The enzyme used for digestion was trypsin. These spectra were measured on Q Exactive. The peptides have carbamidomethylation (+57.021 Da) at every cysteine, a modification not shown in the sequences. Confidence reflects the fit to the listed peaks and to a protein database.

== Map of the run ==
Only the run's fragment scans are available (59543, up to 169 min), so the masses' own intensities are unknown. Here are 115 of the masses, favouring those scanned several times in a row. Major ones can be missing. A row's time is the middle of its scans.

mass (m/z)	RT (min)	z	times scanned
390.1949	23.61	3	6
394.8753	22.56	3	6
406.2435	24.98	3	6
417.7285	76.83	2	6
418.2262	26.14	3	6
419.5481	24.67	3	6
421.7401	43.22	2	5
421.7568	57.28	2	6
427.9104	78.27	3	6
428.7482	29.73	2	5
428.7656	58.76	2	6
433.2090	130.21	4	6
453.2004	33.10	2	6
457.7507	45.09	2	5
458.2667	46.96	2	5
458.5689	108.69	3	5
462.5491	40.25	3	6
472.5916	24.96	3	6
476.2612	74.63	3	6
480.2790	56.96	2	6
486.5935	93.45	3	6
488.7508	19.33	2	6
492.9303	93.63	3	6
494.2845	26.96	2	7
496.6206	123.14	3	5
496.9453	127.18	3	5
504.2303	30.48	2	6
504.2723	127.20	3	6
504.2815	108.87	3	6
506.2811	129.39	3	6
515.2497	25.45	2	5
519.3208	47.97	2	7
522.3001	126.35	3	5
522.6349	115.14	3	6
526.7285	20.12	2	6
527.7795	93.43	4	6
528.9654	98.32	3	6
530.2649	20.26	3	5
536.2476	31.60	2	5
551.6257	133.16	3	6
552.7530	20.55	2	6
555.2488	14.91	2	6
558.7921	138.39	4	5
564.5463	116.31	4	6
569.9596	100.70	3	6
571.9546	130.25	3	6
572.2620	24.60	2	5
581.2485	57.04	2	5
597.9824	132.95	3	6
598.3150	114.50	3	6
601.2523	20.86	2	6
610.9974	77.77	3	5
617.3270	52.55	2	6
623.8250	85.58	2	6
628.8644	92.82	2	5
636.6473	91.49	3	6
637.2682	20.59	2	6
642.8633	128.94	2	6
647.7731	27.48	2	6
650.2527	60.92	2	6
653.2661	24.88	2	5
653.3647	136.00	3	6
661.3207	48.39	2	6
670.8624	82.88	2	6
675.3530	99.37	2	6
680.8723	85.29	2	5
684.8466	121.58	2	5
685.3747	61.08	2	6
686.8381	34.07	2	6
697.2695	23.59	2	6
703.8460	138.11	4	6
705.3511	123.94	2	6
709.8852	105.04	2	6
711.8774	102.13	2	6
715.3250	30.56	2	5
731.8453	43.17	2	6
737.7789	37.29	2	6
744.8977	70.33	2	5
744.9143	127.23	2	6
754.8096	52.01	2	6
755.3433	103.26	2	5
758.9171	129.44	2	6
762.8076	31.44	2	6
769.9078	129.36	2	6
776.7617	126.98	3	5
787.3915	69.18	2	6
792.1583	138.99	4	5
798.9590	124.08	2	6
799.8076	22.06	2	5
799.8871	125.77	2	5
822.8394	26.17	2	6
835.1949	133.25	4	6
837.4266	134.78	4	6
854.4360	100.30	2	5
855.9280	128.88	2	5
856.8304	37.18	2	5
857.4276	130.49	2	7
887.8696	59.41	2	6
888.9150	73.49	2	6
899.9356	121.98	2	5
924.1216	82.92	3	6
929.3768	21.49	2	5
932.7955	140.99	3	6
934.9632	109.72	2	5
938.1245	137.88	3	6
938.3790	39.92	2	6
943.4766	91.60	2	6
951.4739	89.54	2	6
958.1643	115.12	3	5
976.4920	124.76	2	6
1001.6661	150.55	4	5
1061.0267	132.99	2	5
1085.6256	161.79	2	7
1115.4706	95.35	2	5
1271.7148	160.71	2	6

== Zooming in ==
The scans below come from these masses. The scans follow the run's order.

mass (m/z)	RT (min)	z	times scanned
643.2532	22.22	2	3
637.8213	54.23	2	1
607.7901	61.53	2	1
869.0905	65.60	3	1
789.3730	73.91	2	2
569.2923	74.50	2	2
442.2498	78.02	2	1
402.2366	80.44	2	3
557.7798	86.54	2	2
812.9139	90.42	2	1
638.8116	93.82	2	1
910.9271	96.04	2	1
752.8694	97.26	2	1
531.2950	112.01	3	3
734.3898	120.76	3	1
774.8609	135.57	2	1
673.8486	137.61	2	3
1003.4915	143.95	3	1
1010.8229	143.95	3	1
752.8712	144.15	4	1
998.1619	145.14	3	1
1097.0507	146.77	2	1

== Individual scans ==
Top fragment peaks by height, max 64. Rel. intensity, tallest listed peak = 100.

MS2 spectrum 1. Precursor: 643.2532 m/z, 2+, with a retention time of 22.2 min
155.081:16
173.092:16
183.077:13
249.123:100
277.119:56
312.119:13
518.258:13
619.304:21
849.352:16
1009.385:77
Assigned peaks: no ion series assigned
Proposed sequence: no peptide assigned

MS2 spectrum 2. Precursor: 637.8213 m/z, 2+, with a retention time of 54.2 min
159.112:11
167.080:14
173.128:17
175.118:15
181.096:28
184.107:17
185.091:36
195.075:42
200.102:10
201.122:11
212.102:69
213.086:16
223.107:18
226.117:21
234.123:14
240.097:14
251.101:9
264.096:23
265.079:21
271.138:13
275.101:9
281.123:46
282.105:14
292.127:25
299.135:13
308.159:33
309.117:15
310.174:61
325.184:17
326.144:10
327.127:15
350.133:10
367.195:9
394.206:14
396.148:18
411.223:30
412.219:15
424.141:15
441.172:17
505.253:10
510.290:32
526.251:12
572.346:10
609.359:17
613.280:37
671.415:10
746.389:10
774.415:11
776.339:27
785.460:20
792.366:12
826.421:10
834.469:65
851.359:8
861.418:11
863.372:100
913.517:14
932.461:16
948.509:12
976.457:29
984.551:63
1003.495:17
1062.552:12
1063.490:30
Assigned peaks: 175.118 (y1), 271.138 (b3), 505.253 (y4), 746.389 (y6), 861.418 (y7), 932.461 (y8), 1003.495 (y9)
Proposed sequence: AAQAADQIAQMR as its M+1 isotope (confidence 90%)

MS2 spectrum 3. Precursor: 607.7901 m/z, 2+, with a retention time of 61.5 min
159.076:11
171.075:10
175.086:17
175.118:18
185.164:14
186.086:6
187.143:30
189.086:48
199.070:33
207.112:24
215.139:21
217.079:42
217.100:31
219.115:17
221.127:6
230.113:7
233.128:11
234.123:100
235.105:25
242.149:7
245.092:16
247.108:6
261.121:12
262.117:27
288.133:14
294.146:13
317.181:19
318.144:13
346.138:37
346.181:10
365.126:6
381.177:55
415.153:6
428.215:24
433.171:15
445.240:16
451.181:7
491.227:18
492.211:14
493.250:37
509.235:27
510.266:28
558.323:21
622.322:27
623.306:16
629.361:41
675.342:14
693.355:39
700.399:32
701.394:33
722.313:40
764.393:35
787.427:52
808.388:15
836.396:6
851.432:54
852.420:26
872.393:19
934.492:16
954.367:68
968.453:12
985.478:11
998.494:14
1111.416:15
Assigned peaks: 189.086 (a2), 199.070 (b2-H2O), 217.079 (b2), 230.113 (int SAA), 294.146 (y2), 317.181 (y3-CH4SO), 346.138 (b3-H2O), 381.177 (y3), 433.171 (b4-H2O), 445.240 (y4-CH4SO), 451.181 (b4), 491.227 (y4-H2O), 492.211 (y4-NH3), 509.235 (y4), 558.323 (y5-CH4SO), 622.322 (y5), 629.361 (y6-CH4SO), 675.342 (y6-H2O), 693.355 (y6), 700.399 (y7-CH4SO), 764.393 (y7), 787.427 (y8-CH4SO), 851.432 (y8), 934.492 (y9-CH4SO), 998.494 (y9)
Proposed sequence: DTFSAAIQSM[Oxidation]K (confidence 99%)

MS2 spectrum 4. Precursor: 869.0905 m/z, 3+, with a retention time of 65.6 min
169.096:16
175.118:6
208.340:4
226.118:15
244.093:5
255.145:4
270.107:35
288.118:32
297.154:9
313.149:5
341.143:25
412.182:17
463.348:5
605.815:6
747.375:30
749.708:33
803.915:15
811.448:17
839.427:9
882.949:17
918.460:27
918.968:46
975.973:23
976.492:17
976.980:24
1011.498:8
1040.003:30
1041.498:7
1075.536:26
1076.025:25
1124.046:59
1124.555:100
Assigned peaks: 169.096 (int AP), 175.118 (y1), 226.118 (int PAG), 244.093 (int EN), 255.145 (y2-NH3), 270.107 (b3-H2O), 288.118 (b3), 297.154 (int APAG), 341.143 (b4-H2O), 412.182 (int PAGAD), 605.815 (y12++), 747.375 (y15++), 803.915 (y16++), 811.448 (y8), 839.427 (y17++), 882.949 (y18++), 918.460 (y19++), 918.968 (y19++ M+1), 1011.498 (y21++), 1040.003 (y22++), 1075.536 (y23++), 1124.046 (y24++), 1124.555 (y24++ M+1)
Proposed sequence: ADTAPAGADASALPGENAVDRPSAAGPR (confidence 99%)

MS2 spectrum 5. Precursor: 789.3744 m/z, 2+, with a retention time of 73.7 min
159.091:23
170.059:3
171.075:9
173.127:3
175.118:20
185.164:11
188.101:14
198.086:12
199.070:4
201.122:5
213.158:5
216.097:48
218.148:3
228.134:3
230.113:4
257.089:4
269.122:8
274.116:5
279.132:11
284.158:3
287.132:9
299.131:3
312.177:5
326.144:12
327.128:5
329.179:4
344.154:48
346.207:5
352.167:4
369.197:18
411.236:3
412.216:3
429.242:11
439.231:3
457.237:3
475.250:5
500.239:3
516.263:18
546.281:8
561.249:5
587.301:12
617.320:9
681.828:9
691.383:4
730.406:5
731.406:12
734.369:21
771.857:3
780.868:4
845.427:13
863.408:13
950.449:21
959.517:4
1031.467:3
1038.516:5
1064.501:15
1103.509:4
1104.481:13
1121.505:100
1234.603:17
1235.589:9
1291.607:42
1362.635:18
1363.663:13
Assigned peaks: 175.118 (y1), 188.101 (a2), 198.086 (b2-H2O), 199.070 (b2-NH3), 216.097 (b2), 228.134 (int GIG), 230.113 (int TAG), 269.122 (b3-H2O), 287.132 (b3), 312.177 (y2), 326.144 (b4-H2O), 327.128 (b4-NH3), 344.154 (b4), 352.167 (y3-NH3), 369.197 (y3), 429.242 (a5), 439.231 (b5-H2O), 457.237 (b5), 516.263 (y4), 561.249 (y10++), 587.301 (y5), 681.828 (y13++), 734.369 (y6), 780.868 (precursor-NH3++), 863.408 (y7), 950.449 (y8), 1064.501 (y9), 1103.509 (y10-H2O), 1104.481 (y10-NH3), 1121.505 (y10), 1234.603 (y11), 1291.607 (y12), 1362.635 (y13)
Proposed sequence: NTAGIGNSEFAFGHR (confidence 99%)

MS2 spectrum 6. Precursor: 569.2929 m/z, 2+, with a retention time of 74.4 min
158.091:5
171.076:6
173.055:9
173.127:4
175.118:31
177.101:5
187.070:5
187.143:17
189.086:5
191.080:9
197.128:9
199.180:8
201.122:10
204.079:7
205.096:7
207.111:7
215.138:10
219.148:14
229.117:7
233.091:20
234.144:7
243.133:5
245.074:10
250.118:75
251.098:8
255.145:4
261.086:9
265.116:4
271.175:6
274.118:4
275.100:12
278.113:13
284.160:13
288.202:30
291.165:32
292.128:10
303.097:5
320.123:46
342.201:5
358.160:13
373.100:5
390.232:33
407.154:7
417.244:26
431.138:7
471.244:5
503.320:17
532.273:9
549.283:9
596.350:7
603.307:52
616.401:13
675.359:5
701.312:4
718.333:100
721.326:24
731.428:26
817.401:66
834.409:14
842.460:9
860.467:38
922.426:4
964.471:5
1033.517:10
Assigned peaks: 234.144 (y2), 250.118 (a2), 261.086 (b2-NH3), 278.113 (b2), 291.165 (y3), 342.201 (int DII), 358.160 (int EDI), 390.232 (y4), 407.154 (b3), 471.244 (int EDII), 503.320 (y5), 616.401 (y6), 731.428 (y7), 842.460 (y8-H2O), 860.467 (y8)
Proposed sequence: NYEDIIVGSK (confidence 99%)

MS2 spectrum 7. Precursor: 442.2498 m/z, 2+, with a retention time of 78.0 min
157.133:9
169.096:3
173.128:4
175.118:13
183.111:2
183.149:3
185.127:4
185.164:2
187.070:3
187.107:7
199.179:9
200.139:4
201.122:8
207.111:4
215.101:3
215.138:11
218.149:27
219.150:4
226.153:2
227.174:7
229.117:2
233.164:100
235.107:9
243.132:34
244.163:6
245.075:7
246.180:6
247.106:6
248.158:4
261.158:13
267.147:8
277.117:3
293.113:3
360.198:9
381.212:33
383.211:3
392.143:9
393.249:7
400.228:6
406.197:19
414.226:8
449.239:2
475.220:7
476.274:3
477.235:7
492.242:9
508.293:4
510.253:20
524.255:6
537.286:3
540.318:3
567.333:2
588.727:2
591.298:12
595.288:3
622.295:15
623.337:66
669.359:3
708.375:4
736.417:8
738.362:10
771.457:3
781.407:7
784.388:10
Assigned peaks: no ion series assigned
Proposed sequence: unassigned

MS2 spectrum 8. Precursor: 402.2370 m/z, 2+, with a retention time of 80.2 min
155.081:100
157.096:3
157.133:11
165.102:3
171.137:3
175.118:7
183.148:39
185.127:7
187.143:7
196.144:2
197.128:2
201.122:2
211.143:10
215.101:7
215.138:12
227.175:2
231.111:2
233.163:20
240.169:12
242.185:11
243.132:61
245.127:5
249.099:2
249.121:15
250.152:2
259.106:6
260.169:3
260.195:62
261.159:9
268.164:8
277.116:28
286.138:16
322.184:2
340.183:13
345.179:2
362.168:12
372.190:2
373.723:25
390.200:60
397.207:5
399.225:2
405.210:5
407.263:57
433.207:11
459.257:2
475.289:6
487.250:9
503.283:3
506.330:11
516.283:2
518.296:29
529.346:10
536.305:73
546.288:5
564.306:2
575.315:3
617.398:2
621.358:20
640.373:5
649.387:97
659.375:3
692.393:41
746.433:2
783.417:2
Assigned peaks: 155.081 (b2), 183.148 (int PI-CO), 211.143 (int PI), 215.138 (int IE-CO), 233.163 (int FI-CO), 240.169 (a3), 242.185 (y2-H2O), 243.132 (int IE), 249.121 (int EF-CO), 250.152 (b3-H2O), 259.106 (int EF-H2O), 260.195 (y2), 261.159 (int FI), 268.164 (b3), 277.116 (int EF), 340.183 (int PIE), 372.190 (int IEF-H2O), 373.723 (y6++), 390.200 (int IEF), 397.207 (b4), 407.263 (y3), 487.250 (int PIEF), 503.283 (int IEFI), 518.296 (y4-H2O), 536.305 (y4), 649.387 (y5), 746.433 (y6)
Proposed sequence: GPIEFIK (confidence 95%)

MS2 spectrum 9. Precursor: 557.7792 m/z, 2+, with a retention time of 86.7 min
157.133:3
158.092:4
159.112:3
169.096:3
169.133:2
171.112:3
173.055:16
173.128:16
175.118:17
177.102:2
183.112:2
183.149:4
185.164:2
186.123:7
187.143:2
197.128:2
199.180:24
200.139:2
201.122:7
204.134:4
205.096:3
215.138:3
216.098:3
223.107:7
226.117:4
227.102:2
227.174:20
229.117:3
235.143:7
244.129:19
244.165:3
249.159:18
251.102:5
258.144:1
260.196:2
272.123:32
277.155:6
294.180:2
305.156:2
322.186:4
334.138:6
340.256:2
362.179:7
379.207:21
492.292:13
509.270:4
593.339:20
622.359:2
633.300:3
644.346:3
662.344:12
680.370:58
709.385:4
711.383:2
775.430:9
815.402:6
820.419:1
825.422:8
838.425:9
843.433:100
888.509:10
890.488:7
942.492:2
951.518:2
Assigned peaks: 158.092 (y1-NH3), 171.112 (int IG), 173.055 (b2), 175.118 (y1), 177.102 (int GF-CO), 187.143 (int TI-CO), 197.128 (int TI-H2O), 205.096 (int GF), 215.138 (int TI), 223.107 (int YS-CO), 244.129 (a3), 251.102 (int YS), 272.123 (b3), 305.156 (y2-NH3), 322.186 (y2), 362.179 (y3-NH3), 379.207 (y3), 492.292 (y4), 593.339 (y5), 680.370 (y6), 825.422 (y7-H2O), 843.433 (y7), 942.492 (y8)
Proposed sequence: DGVYSTIGFR (confidence 99%)

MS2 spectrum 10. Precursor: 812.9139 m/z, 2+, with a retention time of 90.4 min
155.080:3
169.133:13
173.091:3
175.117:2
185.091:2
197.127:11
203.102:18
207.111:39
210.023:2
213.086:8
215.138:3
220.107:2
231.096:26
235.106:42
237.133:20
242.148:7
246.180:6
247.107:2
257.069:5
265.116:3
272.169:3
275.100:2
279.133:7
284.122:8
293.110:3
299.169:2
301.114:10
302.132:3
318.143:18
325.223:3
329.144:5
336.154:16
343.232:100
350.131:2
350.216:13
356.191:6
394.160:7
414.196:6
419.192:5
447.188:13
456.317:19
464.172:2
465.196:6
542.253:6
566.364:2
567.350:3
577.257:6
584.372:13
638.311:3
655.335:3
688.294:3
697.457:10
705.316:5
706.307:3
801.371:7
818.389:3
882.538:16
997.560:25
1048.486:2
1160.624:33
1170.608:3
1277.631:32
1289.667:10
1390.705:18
Assigned peaks: 155.080 (int AT-H2O), 169.133 (int PV-CO), 173.091 (int AT), 197.127 (int PV), 203.102 (int TE-CO), 207.111 (a2), 213.086 (int TE-H2O), 231.096 (int TE), 235.106 (b2), 242.148 (int IQ), 246.180 (y2), 265.116 (int EY-CO), 275.100 (int EY-H2O), 284.122 (int ATE-H2O), 293.110 (int EY), 299.169 (int ANI), 301.114 (int DAN), 302.132 (int ATE), 318.143 (b3-H2O), 325.223 (y3-H2O), 336.154 (b3), 343.232 (y3), 350.131 (int YDA), 356.191 (int NIQ), 394.160 (int TEY), 414.196 (int DANI), 447.188 (b4-H2O), 456.317 (y4), 464.172 (int YDAN), 465.196 (b4), 567.350 (y5-NH3), 584.372 (y5), 697.457 (y6), 882.538 (y8), 997.560 (y9), 1160.624 (y10), 1289.667 (y11), 1390.705 (y12)
Proposed sequence: YATEYDANIQIPVK (confidence 99%)

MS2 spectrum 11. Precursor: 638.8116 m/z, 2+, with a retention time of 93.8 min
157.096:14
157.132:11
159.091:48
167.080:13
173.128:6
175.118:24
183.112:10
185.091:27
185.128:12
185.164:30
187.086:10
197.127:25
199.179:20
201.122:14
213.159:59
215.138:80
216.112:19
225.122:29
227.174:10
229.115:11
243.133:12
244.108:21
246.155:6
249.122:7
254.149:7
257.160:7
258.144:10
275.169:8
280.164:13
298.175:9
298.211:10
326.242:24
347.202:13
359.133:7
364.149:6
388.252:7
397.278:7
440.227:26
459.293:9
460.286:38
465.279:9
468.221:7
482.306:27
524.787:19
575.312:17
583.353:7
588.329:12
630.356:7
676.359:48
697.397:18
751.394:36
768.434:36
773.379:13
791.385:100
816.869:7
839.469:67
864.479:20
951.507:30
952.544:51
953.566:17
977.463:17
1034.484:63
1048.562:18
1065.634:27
Assigned peaks: 159.091 (Imm-W), 175.118 (y1), 215.138 (a2), 225.122 (b2-H2O), 243.133 (b2), 246.155 (y2), 347.202 (y3), 359.133 (int GWD), 460.286 (y4), 468.221 (b4-H2O), 575.312 (y5), 676.359 (y6), 773.379 (y7-H2O), 791.385 (y7), 977.463 (y8), 1034.484 (y9)
Proposed sequence: ELGWDTDLTAR (confidence 99%)

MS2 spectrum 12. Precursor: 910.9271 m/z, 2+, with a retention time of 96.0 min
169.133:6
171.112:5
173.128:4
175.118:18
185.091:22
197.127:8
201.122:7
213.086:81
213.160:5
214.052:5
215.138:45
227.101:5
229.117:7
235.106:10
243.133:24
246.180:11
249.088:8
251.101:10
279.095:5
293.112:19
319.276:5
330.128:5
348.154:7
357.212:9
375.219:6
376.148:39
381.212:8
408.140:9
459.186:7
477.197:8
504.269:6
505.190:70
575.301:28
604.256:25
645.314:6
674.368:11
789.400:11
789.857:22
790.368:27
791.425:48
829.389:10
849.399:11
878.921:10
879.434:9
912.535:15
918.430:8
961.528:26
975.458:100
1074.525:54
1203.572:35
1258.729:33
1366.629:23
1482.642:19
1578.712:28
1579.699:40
Assigned peaks: 215.138 (a2), 243.133 (b2), 246.180 (y2), 330.128 (int AEE), 357.212 (y3-H2O), 375.219 (y3), 376.148 (int PDY), 408.140 (int DYE), 504.269 (y4), 505.190 (int EPDY), 575.301 (y5), 604.256 (int PDYEV), 674.368 (y6), 789.400 (y7), 789.857 (y14++), 918.430 (y8), 975.458 (y9), 1074.525 (y10), 1203.572 (y11), 1366.629 (y12), 1578.712 (y14)
Proposed sequence: IEPDYEVGEDVAEEVK (confidence 99%)

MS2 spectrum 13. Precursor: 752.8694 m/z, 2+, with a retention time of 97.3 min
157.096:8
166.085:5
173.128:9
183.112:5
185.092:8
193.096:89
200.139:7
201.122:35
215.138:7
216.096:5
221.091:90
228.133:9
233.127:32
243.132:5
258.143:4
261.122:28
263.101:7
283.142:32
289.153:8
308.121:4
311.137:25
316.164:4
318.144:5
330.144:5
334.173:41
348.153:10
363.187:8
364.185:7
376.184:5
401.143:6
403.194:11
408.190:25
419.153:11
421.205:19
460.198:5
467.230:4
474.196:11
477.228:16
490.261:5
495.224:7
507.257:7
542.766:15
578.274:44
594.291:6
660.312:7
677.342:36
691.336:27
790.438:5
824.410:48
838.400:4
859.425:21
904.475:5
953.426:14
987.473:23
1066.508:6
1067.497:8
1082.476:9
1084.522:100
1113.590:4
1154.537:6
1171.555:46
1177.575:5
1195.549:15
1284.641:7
Assigned peaks: 157.096 (int SP-CO), 173.128 (int LS-CO), 183.112 (int LS-H2O), 185.092 (int SP), 193.096 (a2), 201.122 (int LS), 216.096 (int TN), 221.091 (b2), 233.127 (int PY-CO), 258.143 (y2-H2O), 261.122 (int PY), 283.142 (int YF-CO), 311.137 (int YF), 316.164 (b3-H2O), 330.144 (int SPY-H2O), 334.173 (b3), 348.153 (int SPY), 363.187 (y3), 364.185 (int YLS), 403.194 (b4-H2O), 408.190 (int PYF), 421.205 (b4), 460.198 (y4-NH3), 477.228 (y4), 495.224 (int SPYF), 507.257 (int PYFV), 542.766 (y9++), 578.274 (y5), 660.312 (y6-NH3), 677.342 (y6), 824.410 (y7), 987.473 (y8), 1066.508 (y9-H2O), 1067.497 (y9-NH3), 1084.522 (y9), 1154.537 (y10-NH3), 1171.555 (y10), 1284.641 (y11)
Proposed sequence: GYLSPYFVTNSEK (confidence 99%)

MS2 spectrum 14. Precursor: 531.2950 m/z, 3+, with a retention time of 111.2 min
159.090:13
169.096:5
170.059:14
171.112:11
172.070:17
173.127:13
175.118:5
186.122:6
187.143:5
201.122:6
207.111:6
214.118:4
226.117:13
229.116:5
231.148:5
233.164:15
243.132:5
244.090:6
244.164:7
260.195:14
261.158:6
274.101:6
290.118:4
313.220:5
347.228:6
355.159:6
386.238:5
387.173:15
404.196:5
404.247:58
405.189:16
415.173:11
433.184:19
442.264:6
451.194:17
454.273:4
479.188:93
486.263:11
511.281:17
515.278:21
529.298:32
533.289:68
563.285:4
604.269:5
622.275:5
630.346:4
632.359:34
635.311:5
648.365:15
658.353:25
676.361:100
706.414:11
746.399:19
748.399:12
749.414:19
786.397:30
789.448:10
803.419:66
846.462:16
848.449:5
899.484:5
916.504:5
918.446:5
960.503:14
Assigned peaks: 171.112 (int LG), 172.070 (int GN), 173.127 (int SL-CO), 186.122 (int NV-CO), 201.122 (int SL), 214.118 (int NV), 229.116 (int VE), 233.164 (int FL-CO), 243.132 (int LE), 260.195 (y2), 261.158 (int FL), 274.101 (int EGS), 313.220 (b3), 347.228 (y3), 386.238 (y4-H2O), 404.247 (y4), 442.264 (b4), 511.281 (b5-H2O), 515.278 (y5-H2O), 529.298 (b5), 533.289 (y5), 632.359 (y6), 648.365 (a6), 658.353 (b6-H2O), 676.361 (b6), 746.399 (y7), 786.397 (y8-NH3), 789.448 (b7), 803.419 (y8), 846.462 (b8), 899.484 (y9-NH3), 916.504 (y9), 960.503 (b9)
Proposed sequence: KALESFLGNVEGSLK (confidence 99%)

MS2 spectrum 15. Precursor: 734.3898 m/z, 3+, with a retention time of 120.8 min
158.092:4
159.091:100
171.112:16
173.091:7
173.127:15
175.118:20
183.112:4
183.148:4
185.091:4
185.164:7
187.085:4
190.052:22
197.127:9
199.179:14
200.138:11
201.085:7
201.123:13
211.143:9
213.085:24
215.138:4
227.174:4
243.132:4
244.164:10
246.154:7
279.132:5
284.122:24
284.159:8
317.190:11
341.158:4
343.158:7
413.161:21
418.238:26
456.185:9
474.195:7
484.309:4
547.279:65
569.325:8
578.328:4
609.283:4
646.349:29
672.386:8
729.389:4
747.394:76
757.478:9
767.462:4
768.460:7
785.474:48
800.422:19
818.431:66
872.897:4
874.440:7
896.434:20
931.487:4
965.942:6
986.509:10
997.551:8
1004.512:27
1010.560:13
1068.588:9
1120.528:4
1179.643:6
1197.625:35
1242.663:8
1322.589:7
Assigned peaks: 158.092 (y1-NH3), 159.091 (Imm-W), 173.091 (int AT), 173.127 (int SI-CO), 175.118 (y1), 183.112 (int SI-H2O), 183.148 (int IP-CO), 185.091 (int PD-CO), 197.127 (int LT-H2O), 201.085 (int AE), 201.123 (int SI), 211.143 (int IP), 213.085 (int PD), 215.138 (int LT), 243.132 (int LE), 246.154 (y2), 284.122 (int PDA), 317.190 (y3), 413.161 (int PDAE), 418.238 (y4), 484.309 (b4), 547.279 (y5), 646.349 (y6), 672.386 (b6), 729.389 (y7-H2O), 747.394 (y7), 757.478 (a7), 767.462 (b7-H2O), 785.474 (b7), 800.422 (y8-H2O), 818.431 (y8), 986.509 (y9-H2O), 997.551 (b9), 1004.512 (y9), 1068.588 (b10), 1197.625 (b11)
Proposed sequence: KLELTSIPDAEWATVETAAR (confidence 99%)

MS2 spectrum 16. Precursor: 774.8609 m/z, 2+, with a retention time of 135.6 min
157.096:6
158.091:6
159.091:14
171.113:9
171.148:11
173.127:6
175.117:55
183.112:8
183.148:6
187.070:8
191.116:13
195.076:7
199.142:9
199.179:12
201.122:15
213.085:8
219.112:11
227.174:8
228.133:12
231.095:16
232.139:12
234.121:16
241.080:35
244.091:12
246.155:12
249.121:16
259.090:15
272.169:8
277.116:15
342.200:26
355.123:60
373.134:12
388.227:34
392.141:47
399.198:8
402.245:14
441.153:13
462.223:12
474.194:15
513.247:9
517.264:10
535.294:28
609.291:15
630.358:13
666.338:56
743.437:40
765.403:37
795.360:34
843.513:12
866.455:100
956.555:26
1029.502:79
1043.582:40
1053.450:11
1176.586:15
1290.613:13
Assigned peaks: 157.096 (int GV), 158.091 (y1-NH3), 173.127 (int TV-CO), 175.117 (y1), 183.112 (int TV-H2O), 201.122 (int TV), 231.095 (a2), 232.139 (y2), 241.080 (b2-H2O), 244.091 (int EN), 259.090 (b2), 355.123 (b3-H2O), 373.134 (b3), 388.227 (y4), 535.294 (y5), 666.338 (y6), 765.403 (y7), 866.455 (y8), 1029.502 (y9), 1176.586 (y10), 1290.613 (y11)
Proposed sequence: EENFYTVMFGVGR (confidence 99%)

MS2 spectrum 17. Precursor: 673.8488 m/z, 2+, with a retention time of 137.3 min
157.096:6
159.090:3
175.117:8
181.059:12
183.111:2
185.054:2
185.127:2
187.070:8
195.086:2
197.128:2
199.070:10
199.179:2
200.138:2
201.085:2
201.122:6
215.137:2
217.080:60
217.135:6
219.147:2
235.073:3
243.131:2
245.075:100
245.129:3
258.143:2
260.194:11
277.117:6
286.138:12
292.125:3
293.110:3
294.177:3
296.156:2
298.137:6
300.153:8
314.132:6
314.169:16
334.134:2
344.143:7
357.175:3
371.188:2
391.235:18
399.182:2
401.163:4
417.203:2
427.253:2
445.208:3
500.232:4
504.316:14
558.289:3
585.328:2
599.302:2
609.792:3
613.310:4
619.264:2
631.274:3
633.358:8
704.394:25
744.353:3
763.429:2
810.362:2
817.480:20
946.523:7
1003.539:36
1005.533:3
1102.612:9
Assigned peaks: 157.096 (int VG), 185.127 (int IA), 187.070 (int GE), 201.085 (int AE), 215.137 (int EI-CO), 217.080 (a2), 217.135 (int IM-CO), 243.131 (int EI), 245.075 (b2), 245.129 (int IM), 260.194 (y2), 286.138 (int EVG), 296.156 (int EIA-H2O), 300.153 (int GEI), 314.169 (int EIA), 344.143 (b3), 371.188 (int GEIA), 391.235 (y3), 401.163 (b4), 427.253 (int IAEI), 445.208 (int AEIM), 504.316 (y4), 633.358 (y5), 704.394 (y6), 817.480 (y7), 946.523 (y8), 1003.539 (y9), 1102.612 (y10)
Proposed sequence: DEVGEIAEIMLK (confidence 99%)

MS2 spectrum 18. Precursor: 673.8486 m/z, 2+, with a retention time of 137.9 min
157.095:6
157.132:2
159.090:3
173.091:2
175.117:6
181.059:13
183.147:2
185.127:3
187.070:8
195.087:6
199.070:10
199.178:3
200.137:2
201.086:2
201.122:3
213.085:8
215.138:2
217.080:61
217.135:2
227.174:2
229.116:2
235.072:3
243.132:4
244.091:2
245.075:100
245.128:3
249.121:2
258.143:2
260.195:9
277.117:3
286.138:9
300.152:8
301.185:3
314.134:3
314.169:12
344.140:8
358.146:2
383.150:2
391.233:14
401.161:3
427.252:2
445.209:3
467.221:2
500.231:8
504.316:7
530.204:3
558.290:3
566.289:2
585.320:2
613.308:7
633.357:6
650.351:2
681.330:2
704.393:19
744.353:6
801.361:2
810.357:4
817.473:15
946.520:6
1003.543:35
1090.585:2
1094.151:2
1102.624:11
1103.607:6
The same precursor as scan 17. The peaks in common include that scan's y2, y3, y4, y5, y6, y7, y8 and y9.
Assigned peaks: 157.095 (int VG), 157.132 (int IA-CO), 173.091 (int AE-CO), 185.127 (int IA), 187.070 (int GE), 201.086 (int AE), 201.122 (int EV-CO), 215.138 (int EI-CO), 217.080 (a2), 217.135 (int IM-CO), 229.116 (int EV), 243.132 (int EI), 245.075 (b2), 245.128 (int IM), 260.195 (y2), 286.138 (int EVG), 300.152 (int GEI), 314.169 (int EIA), 344.140 (b3), 383.150 (b4-H2O), 391.233 (y3), 401.161 (b4), 427.252 (int IAEI), 445.209 (int AEIM), 504.316 (y4), 530.204 (b5), 633.357 (y5), 704.393 (y6), 817.473 (y7), 946.520 (y8), 1003.543 (y9)
Proposed sequence: DEVGEIAEIMLK (confidence 99%)

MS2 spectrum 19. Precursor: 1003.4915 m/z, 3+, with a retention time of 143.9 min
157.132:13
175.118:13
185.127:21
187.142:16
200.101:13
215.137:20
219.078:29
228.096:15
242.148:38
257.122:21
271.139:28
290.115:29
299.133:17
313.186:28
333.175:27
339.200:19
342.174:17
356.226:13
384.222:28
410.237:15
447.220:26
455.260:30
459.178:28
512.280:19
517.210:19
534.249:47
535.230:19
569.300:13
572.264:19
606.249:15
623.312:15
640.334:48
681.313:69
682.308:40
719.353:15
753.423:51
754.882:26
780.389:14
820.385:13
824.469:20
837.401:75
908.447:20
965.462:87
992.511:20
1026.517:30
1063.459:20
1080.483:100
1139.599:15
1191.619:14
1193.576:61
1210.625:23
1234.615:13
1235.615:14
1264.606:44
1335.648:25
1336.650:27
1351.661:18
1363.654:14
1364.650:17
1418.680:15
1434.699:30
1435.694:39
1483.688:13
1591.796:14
Assigned peaks: 157.132 (a2), 185.127 (b2), 200.101 (int GAA), 219.078 (int AM[Oxidation]), 242.148 (b3), 257.122 (int AGQ), 271.139 (int GAAA), 290.115 (int AM[Oxidation]A), 313.186 (b4), 333.175 (y3), 356.226 (a5), 384.222 (b5), 447.220 (y4), 455.260 (b6), 512.280 (b7), 534.249 (y5), 623.312 (b8-NH3), 640.334 (b8), 681.313 (y6), 753.423 (b9), 780.389 (y7), 820.385 (y8-NH3), 824.469 (b10), 837.401 (y8), 908.447 (y9), 965.462 (y10), 1026.517 (b12), 1063.459 (y11-NH3), 1080.483 (y11), 1139.599 (b13), 1193.576 (y12), 1210.625 (b14), 1264.606 (y13), 1335.648 (y14), 1336.650 (y14 M+1), 1418.680 (y15-CH4SO)
Proposed sequence: ALGAAAGQIASDLASGTAM[Oxidation]AAIDGAGVFSNGEK (confidence 99%)

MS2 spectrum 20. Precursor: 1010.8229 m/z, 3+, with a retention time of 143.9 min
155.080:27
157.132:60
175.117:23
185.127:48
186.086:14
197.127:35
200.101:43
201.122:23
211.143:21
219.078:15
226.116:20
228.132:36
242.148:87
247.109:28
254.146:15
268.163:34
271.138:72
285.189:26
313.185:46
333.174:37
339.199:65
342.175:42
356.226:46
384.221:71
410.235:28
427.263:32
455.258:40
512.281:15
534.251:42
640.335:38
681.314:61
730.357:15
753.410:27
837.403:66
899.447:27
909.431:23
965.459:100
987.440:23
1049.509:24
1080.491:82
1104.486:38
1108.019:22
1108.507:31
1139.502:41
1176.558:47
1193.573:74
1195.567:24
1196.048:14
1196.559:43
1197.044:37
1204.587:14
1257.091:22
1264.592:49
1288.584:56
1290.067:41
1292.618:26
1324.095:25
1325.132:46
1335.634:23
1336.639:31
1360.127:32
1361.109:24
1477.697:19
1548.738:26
Compared with scan 19, this peptide measures about 21.99 Da heavier. Recurring here: scan 19's y5, y6, y8, y10, y11, y12, y13 and y14.
Assigned peaks: 157.132 (a2), 185.127 (b2), 186.086 (int GQ), 200.101 (int GAA), 219.078 (int AM[Oxidation]), 228.132 (int AGV), 242.148 (b3), 271.138 (int GAAA), 285.189 (a4), 313.185 (b4), 333.174 (y3), 356.226 (a5), 384.221 (b5), 427.263 (a6), 455.258 (b6), 512.281 (b7), 534.251 (y5), 640.335 (b8), 681.314 (y6), 753.410 (b9), 837.403 (y8), 965.459 (y10), 1080.491 (y11), 1139.502 (y24++), 1193.573 (y12), 1196.048 (y25++), 1264.592 (y13), 1288.584 (y27++), 1324.095 (y28++), 1335.634 (y14), 1336.639 (y14 M+1), 1477.697 (b17), 1548.738 (b18)
Proposed sequence: ALGAAAGQIASDLASGTAM[Oxidation]AAIDGAGVFSNGEK with a sodium ion in place of a proton (+21.982 Da); the site is not settled (confidence 90%)

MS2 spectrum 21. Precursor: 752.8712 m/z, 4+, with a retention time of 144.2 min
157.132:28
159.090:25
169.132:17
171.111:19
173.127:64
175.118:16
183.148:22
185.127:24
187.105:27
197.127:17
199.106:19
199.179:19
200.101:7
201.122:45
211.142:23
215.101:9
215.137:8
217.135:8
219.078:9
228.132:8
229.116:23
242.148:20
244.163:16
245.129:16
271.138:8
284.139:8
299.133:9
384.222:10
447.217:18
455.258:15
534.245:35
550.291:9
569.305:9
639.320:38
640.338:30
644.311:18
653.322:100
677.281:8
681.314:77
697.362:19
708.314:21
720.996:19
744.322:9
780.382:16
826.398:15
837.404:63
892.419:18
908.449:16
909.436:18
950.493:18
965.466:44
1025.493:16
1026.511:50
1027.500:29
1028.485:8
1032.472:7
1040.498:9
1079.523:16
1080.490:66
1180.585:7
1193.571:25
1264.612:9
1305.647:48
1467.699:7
The same neutral mass as scan 19, in a different charge state and at about the same time. Shared peaks include scan 19's y6, y7, y8, y9, y10, y11, y12 and y13.
Assigned peaks: 157.132 (a2), 185.127 (b2), 200.101 (int GAA), 228.132 (int AGV), 242.148 (b3), 271.138 (int GAAA), 384.222 (b5), 447.217 (y4), 455.258 (b6), 534.245 (y5), 640.338 (b8), 681.314 (y6), 780.382 (y7), 837.404 (y8), 908.449 (y9), 965.466 (y10), 1026.511 (b12), 1080.490 (y11), 1193.571 (y12), 1264.612 (y13)
Proposed sequence: ALGAAAGQIASDLASGTAM[Oxidation]AAIDGAGVFSNGEK (confidence 99%)

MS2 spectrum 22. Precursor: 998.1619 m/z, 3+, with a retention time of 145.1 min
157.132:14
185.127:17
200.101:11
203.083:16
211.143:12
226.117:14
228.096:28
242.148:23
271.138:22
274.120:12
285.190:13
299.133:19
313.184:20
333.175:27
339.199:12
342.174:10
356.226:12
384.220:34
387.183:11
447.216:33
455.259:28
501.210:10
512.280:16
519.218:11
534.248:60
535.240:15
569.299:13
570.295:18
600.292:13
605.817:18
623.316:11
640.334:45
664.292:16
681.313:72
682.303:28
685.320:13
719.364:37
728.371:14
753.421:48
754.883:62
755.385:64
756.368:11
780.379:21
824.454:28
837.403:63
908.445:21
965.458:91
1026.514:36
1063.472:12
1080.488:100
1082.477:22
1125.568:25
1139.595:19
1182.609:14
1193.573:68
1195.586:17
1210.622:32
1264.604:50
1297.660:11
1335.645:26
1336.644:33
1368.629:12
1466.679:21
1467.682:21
Relative to scan 19, the neutral mass is about 15.99 Da lighter. The peaks in common include that scan's y7, y8, y9, y10, y11, y12, y13 and y14.
Assigned peaks: 157.132 (a2), 185.127 (b2), 200.101 (int GAA), 203.083 (int AM), 242.148 (b3), 271.138 (int GAAA), 274.120 (int AMA), 285.190 (a4), 313.184 (b4), 333.175 (y3), 356.226 (a5), 384.220 (b5), 387.183 (int IASD), 447.216 (y4), 455.259 (b6), 512.280 (b7), 534.248 (y5), 623.316 (b8-NH3), 640.334 (b8), 664.292 (y6-NH3), 681.313 (y6), 753.421 (b9), 780.379 (y7), 824.454 (b10), 837.403 (y8), 908.445 (y9), 965.458 (y10), 1026.514 (b12), 1063.472 (y11-NH3), 1080.488 (y11), 1139.595 (b13), 1193.573 (y12), 1210.622 (b14), 1264.604 (y13), 1297.660 (b15), 1335.645 (y14), 1336.644 (y14 M+1), 1466.679 (y15), 1467.682 (y15 M+1)
Proposed sequence: ALGAAAGQIASDLASGTAMAAIDGAGVFSNGEK (confidence 99%)

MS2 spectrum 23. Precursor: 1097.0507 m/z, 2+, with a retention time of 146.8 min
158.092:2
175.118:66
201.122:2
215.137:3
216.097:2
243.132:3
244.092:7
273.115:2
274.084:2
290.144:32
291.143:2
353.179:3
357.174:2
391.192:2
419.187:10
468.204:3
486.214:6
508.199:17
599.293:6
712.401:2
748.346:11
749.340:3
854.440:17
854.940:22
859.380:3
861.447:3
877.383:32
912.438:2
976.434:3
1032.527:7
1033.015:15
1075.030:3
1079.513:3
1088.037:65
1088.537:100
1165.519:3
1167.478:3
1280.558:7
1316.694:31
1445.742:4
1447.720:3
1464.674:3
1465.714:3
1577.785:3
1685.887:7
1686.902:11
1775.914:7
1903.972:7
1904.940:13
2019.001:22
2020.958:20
Assigned peaks: 158.092 (y1-NH3), 175.118 (y1), 201.122 (int LS), 215.137 (a2), 216.097 (int QD-CO), 243.132 (b2), 244.092 (int QD), 273.115 (y2-NH3), 290.144 (y2), 353.179 (b3-H2O), 357.174 (int LQD), 419.187 (y3), 468.204 (b4-H2O), 486.214 (b4), 599.293 (b5), 712.401 (b6), 748.346 (y6), 854.440 (y15++), 854.940 (y15++ M+1), 859.380 (y7-H2O), 877.383 (y7), 1032.527 (y18++), 1088.037 (precursor-H2O++), 1088.537 (precursor-NH3++), 1167.478 (y10-NH3), 1280.558 (y11-NH3), 1316.694 (b12), 1445.742 (b13), 1464.674 (y13-NH3), 1577.785 (y14-NH3), 1903.972 (b17), 2019.001 (b18)
Proposed sequence: ELQDIIAILGLDELSEEDR, carrying a sodium ion in place of a proton (+21.982 Da) at an undetermined site (confidence 90%)

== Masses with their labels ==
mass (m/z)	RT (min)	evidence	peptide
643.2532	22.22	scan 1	unlabelled
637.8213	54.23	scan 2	AAQAADQIAQMR as its M+1 isotope
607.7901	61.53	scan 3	DTFSAAIQSM[Oxidation]K
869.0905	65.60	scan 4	ADTAPAGADASALPGENAVDRPSAAGPR
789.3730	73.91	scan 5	NTAGIGNSEFAFGHR
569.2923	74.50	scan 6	NYEDIIVGSK
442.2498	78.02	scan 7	unlabelled
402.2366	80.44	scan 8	GPIEFIK
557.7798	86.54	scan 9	DGVYSTIGFR
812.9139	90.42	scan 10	YATEYDANIQIPVK
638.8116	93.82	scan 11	ELGWDTDLTAR
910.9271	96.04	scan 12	IEPDYEVGEDVAEEVK
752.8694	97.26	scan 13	GYLSPYFVTNSEK
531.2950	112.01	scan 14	KALESFLGNVEGSLK
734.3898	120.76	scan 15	KLELTSIPDAEWATVETAAR
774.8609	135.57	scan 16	EENFYTVMFGVGR
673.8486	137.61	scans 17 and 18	DEVGEIAEIMLK
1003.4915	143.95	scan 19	ALGAAAGQIASDLASGTAM[Oxidation]AAIDGAGVFSNGEK
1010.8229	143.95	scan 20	ALGAAAGQIASDLASGTAM[Oxidation]AAIDGAGVFSNGEK, carrying a sodium ion in place of a proton (+21.982 Da) at an undetermined site
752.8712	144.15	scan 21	ALGAAAGQIASDLASGTAM[Oxidation]AAIDGAGVFSNGEK
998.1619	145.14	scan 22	ALGAAAGQIASDLASGTAMAAIDGAGVFSNGEK
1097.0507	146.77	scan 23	ELQDIIAILGLDELSEEDR and a sodium ion in place of a proton (+21.982 Da), position not fixed by the fragments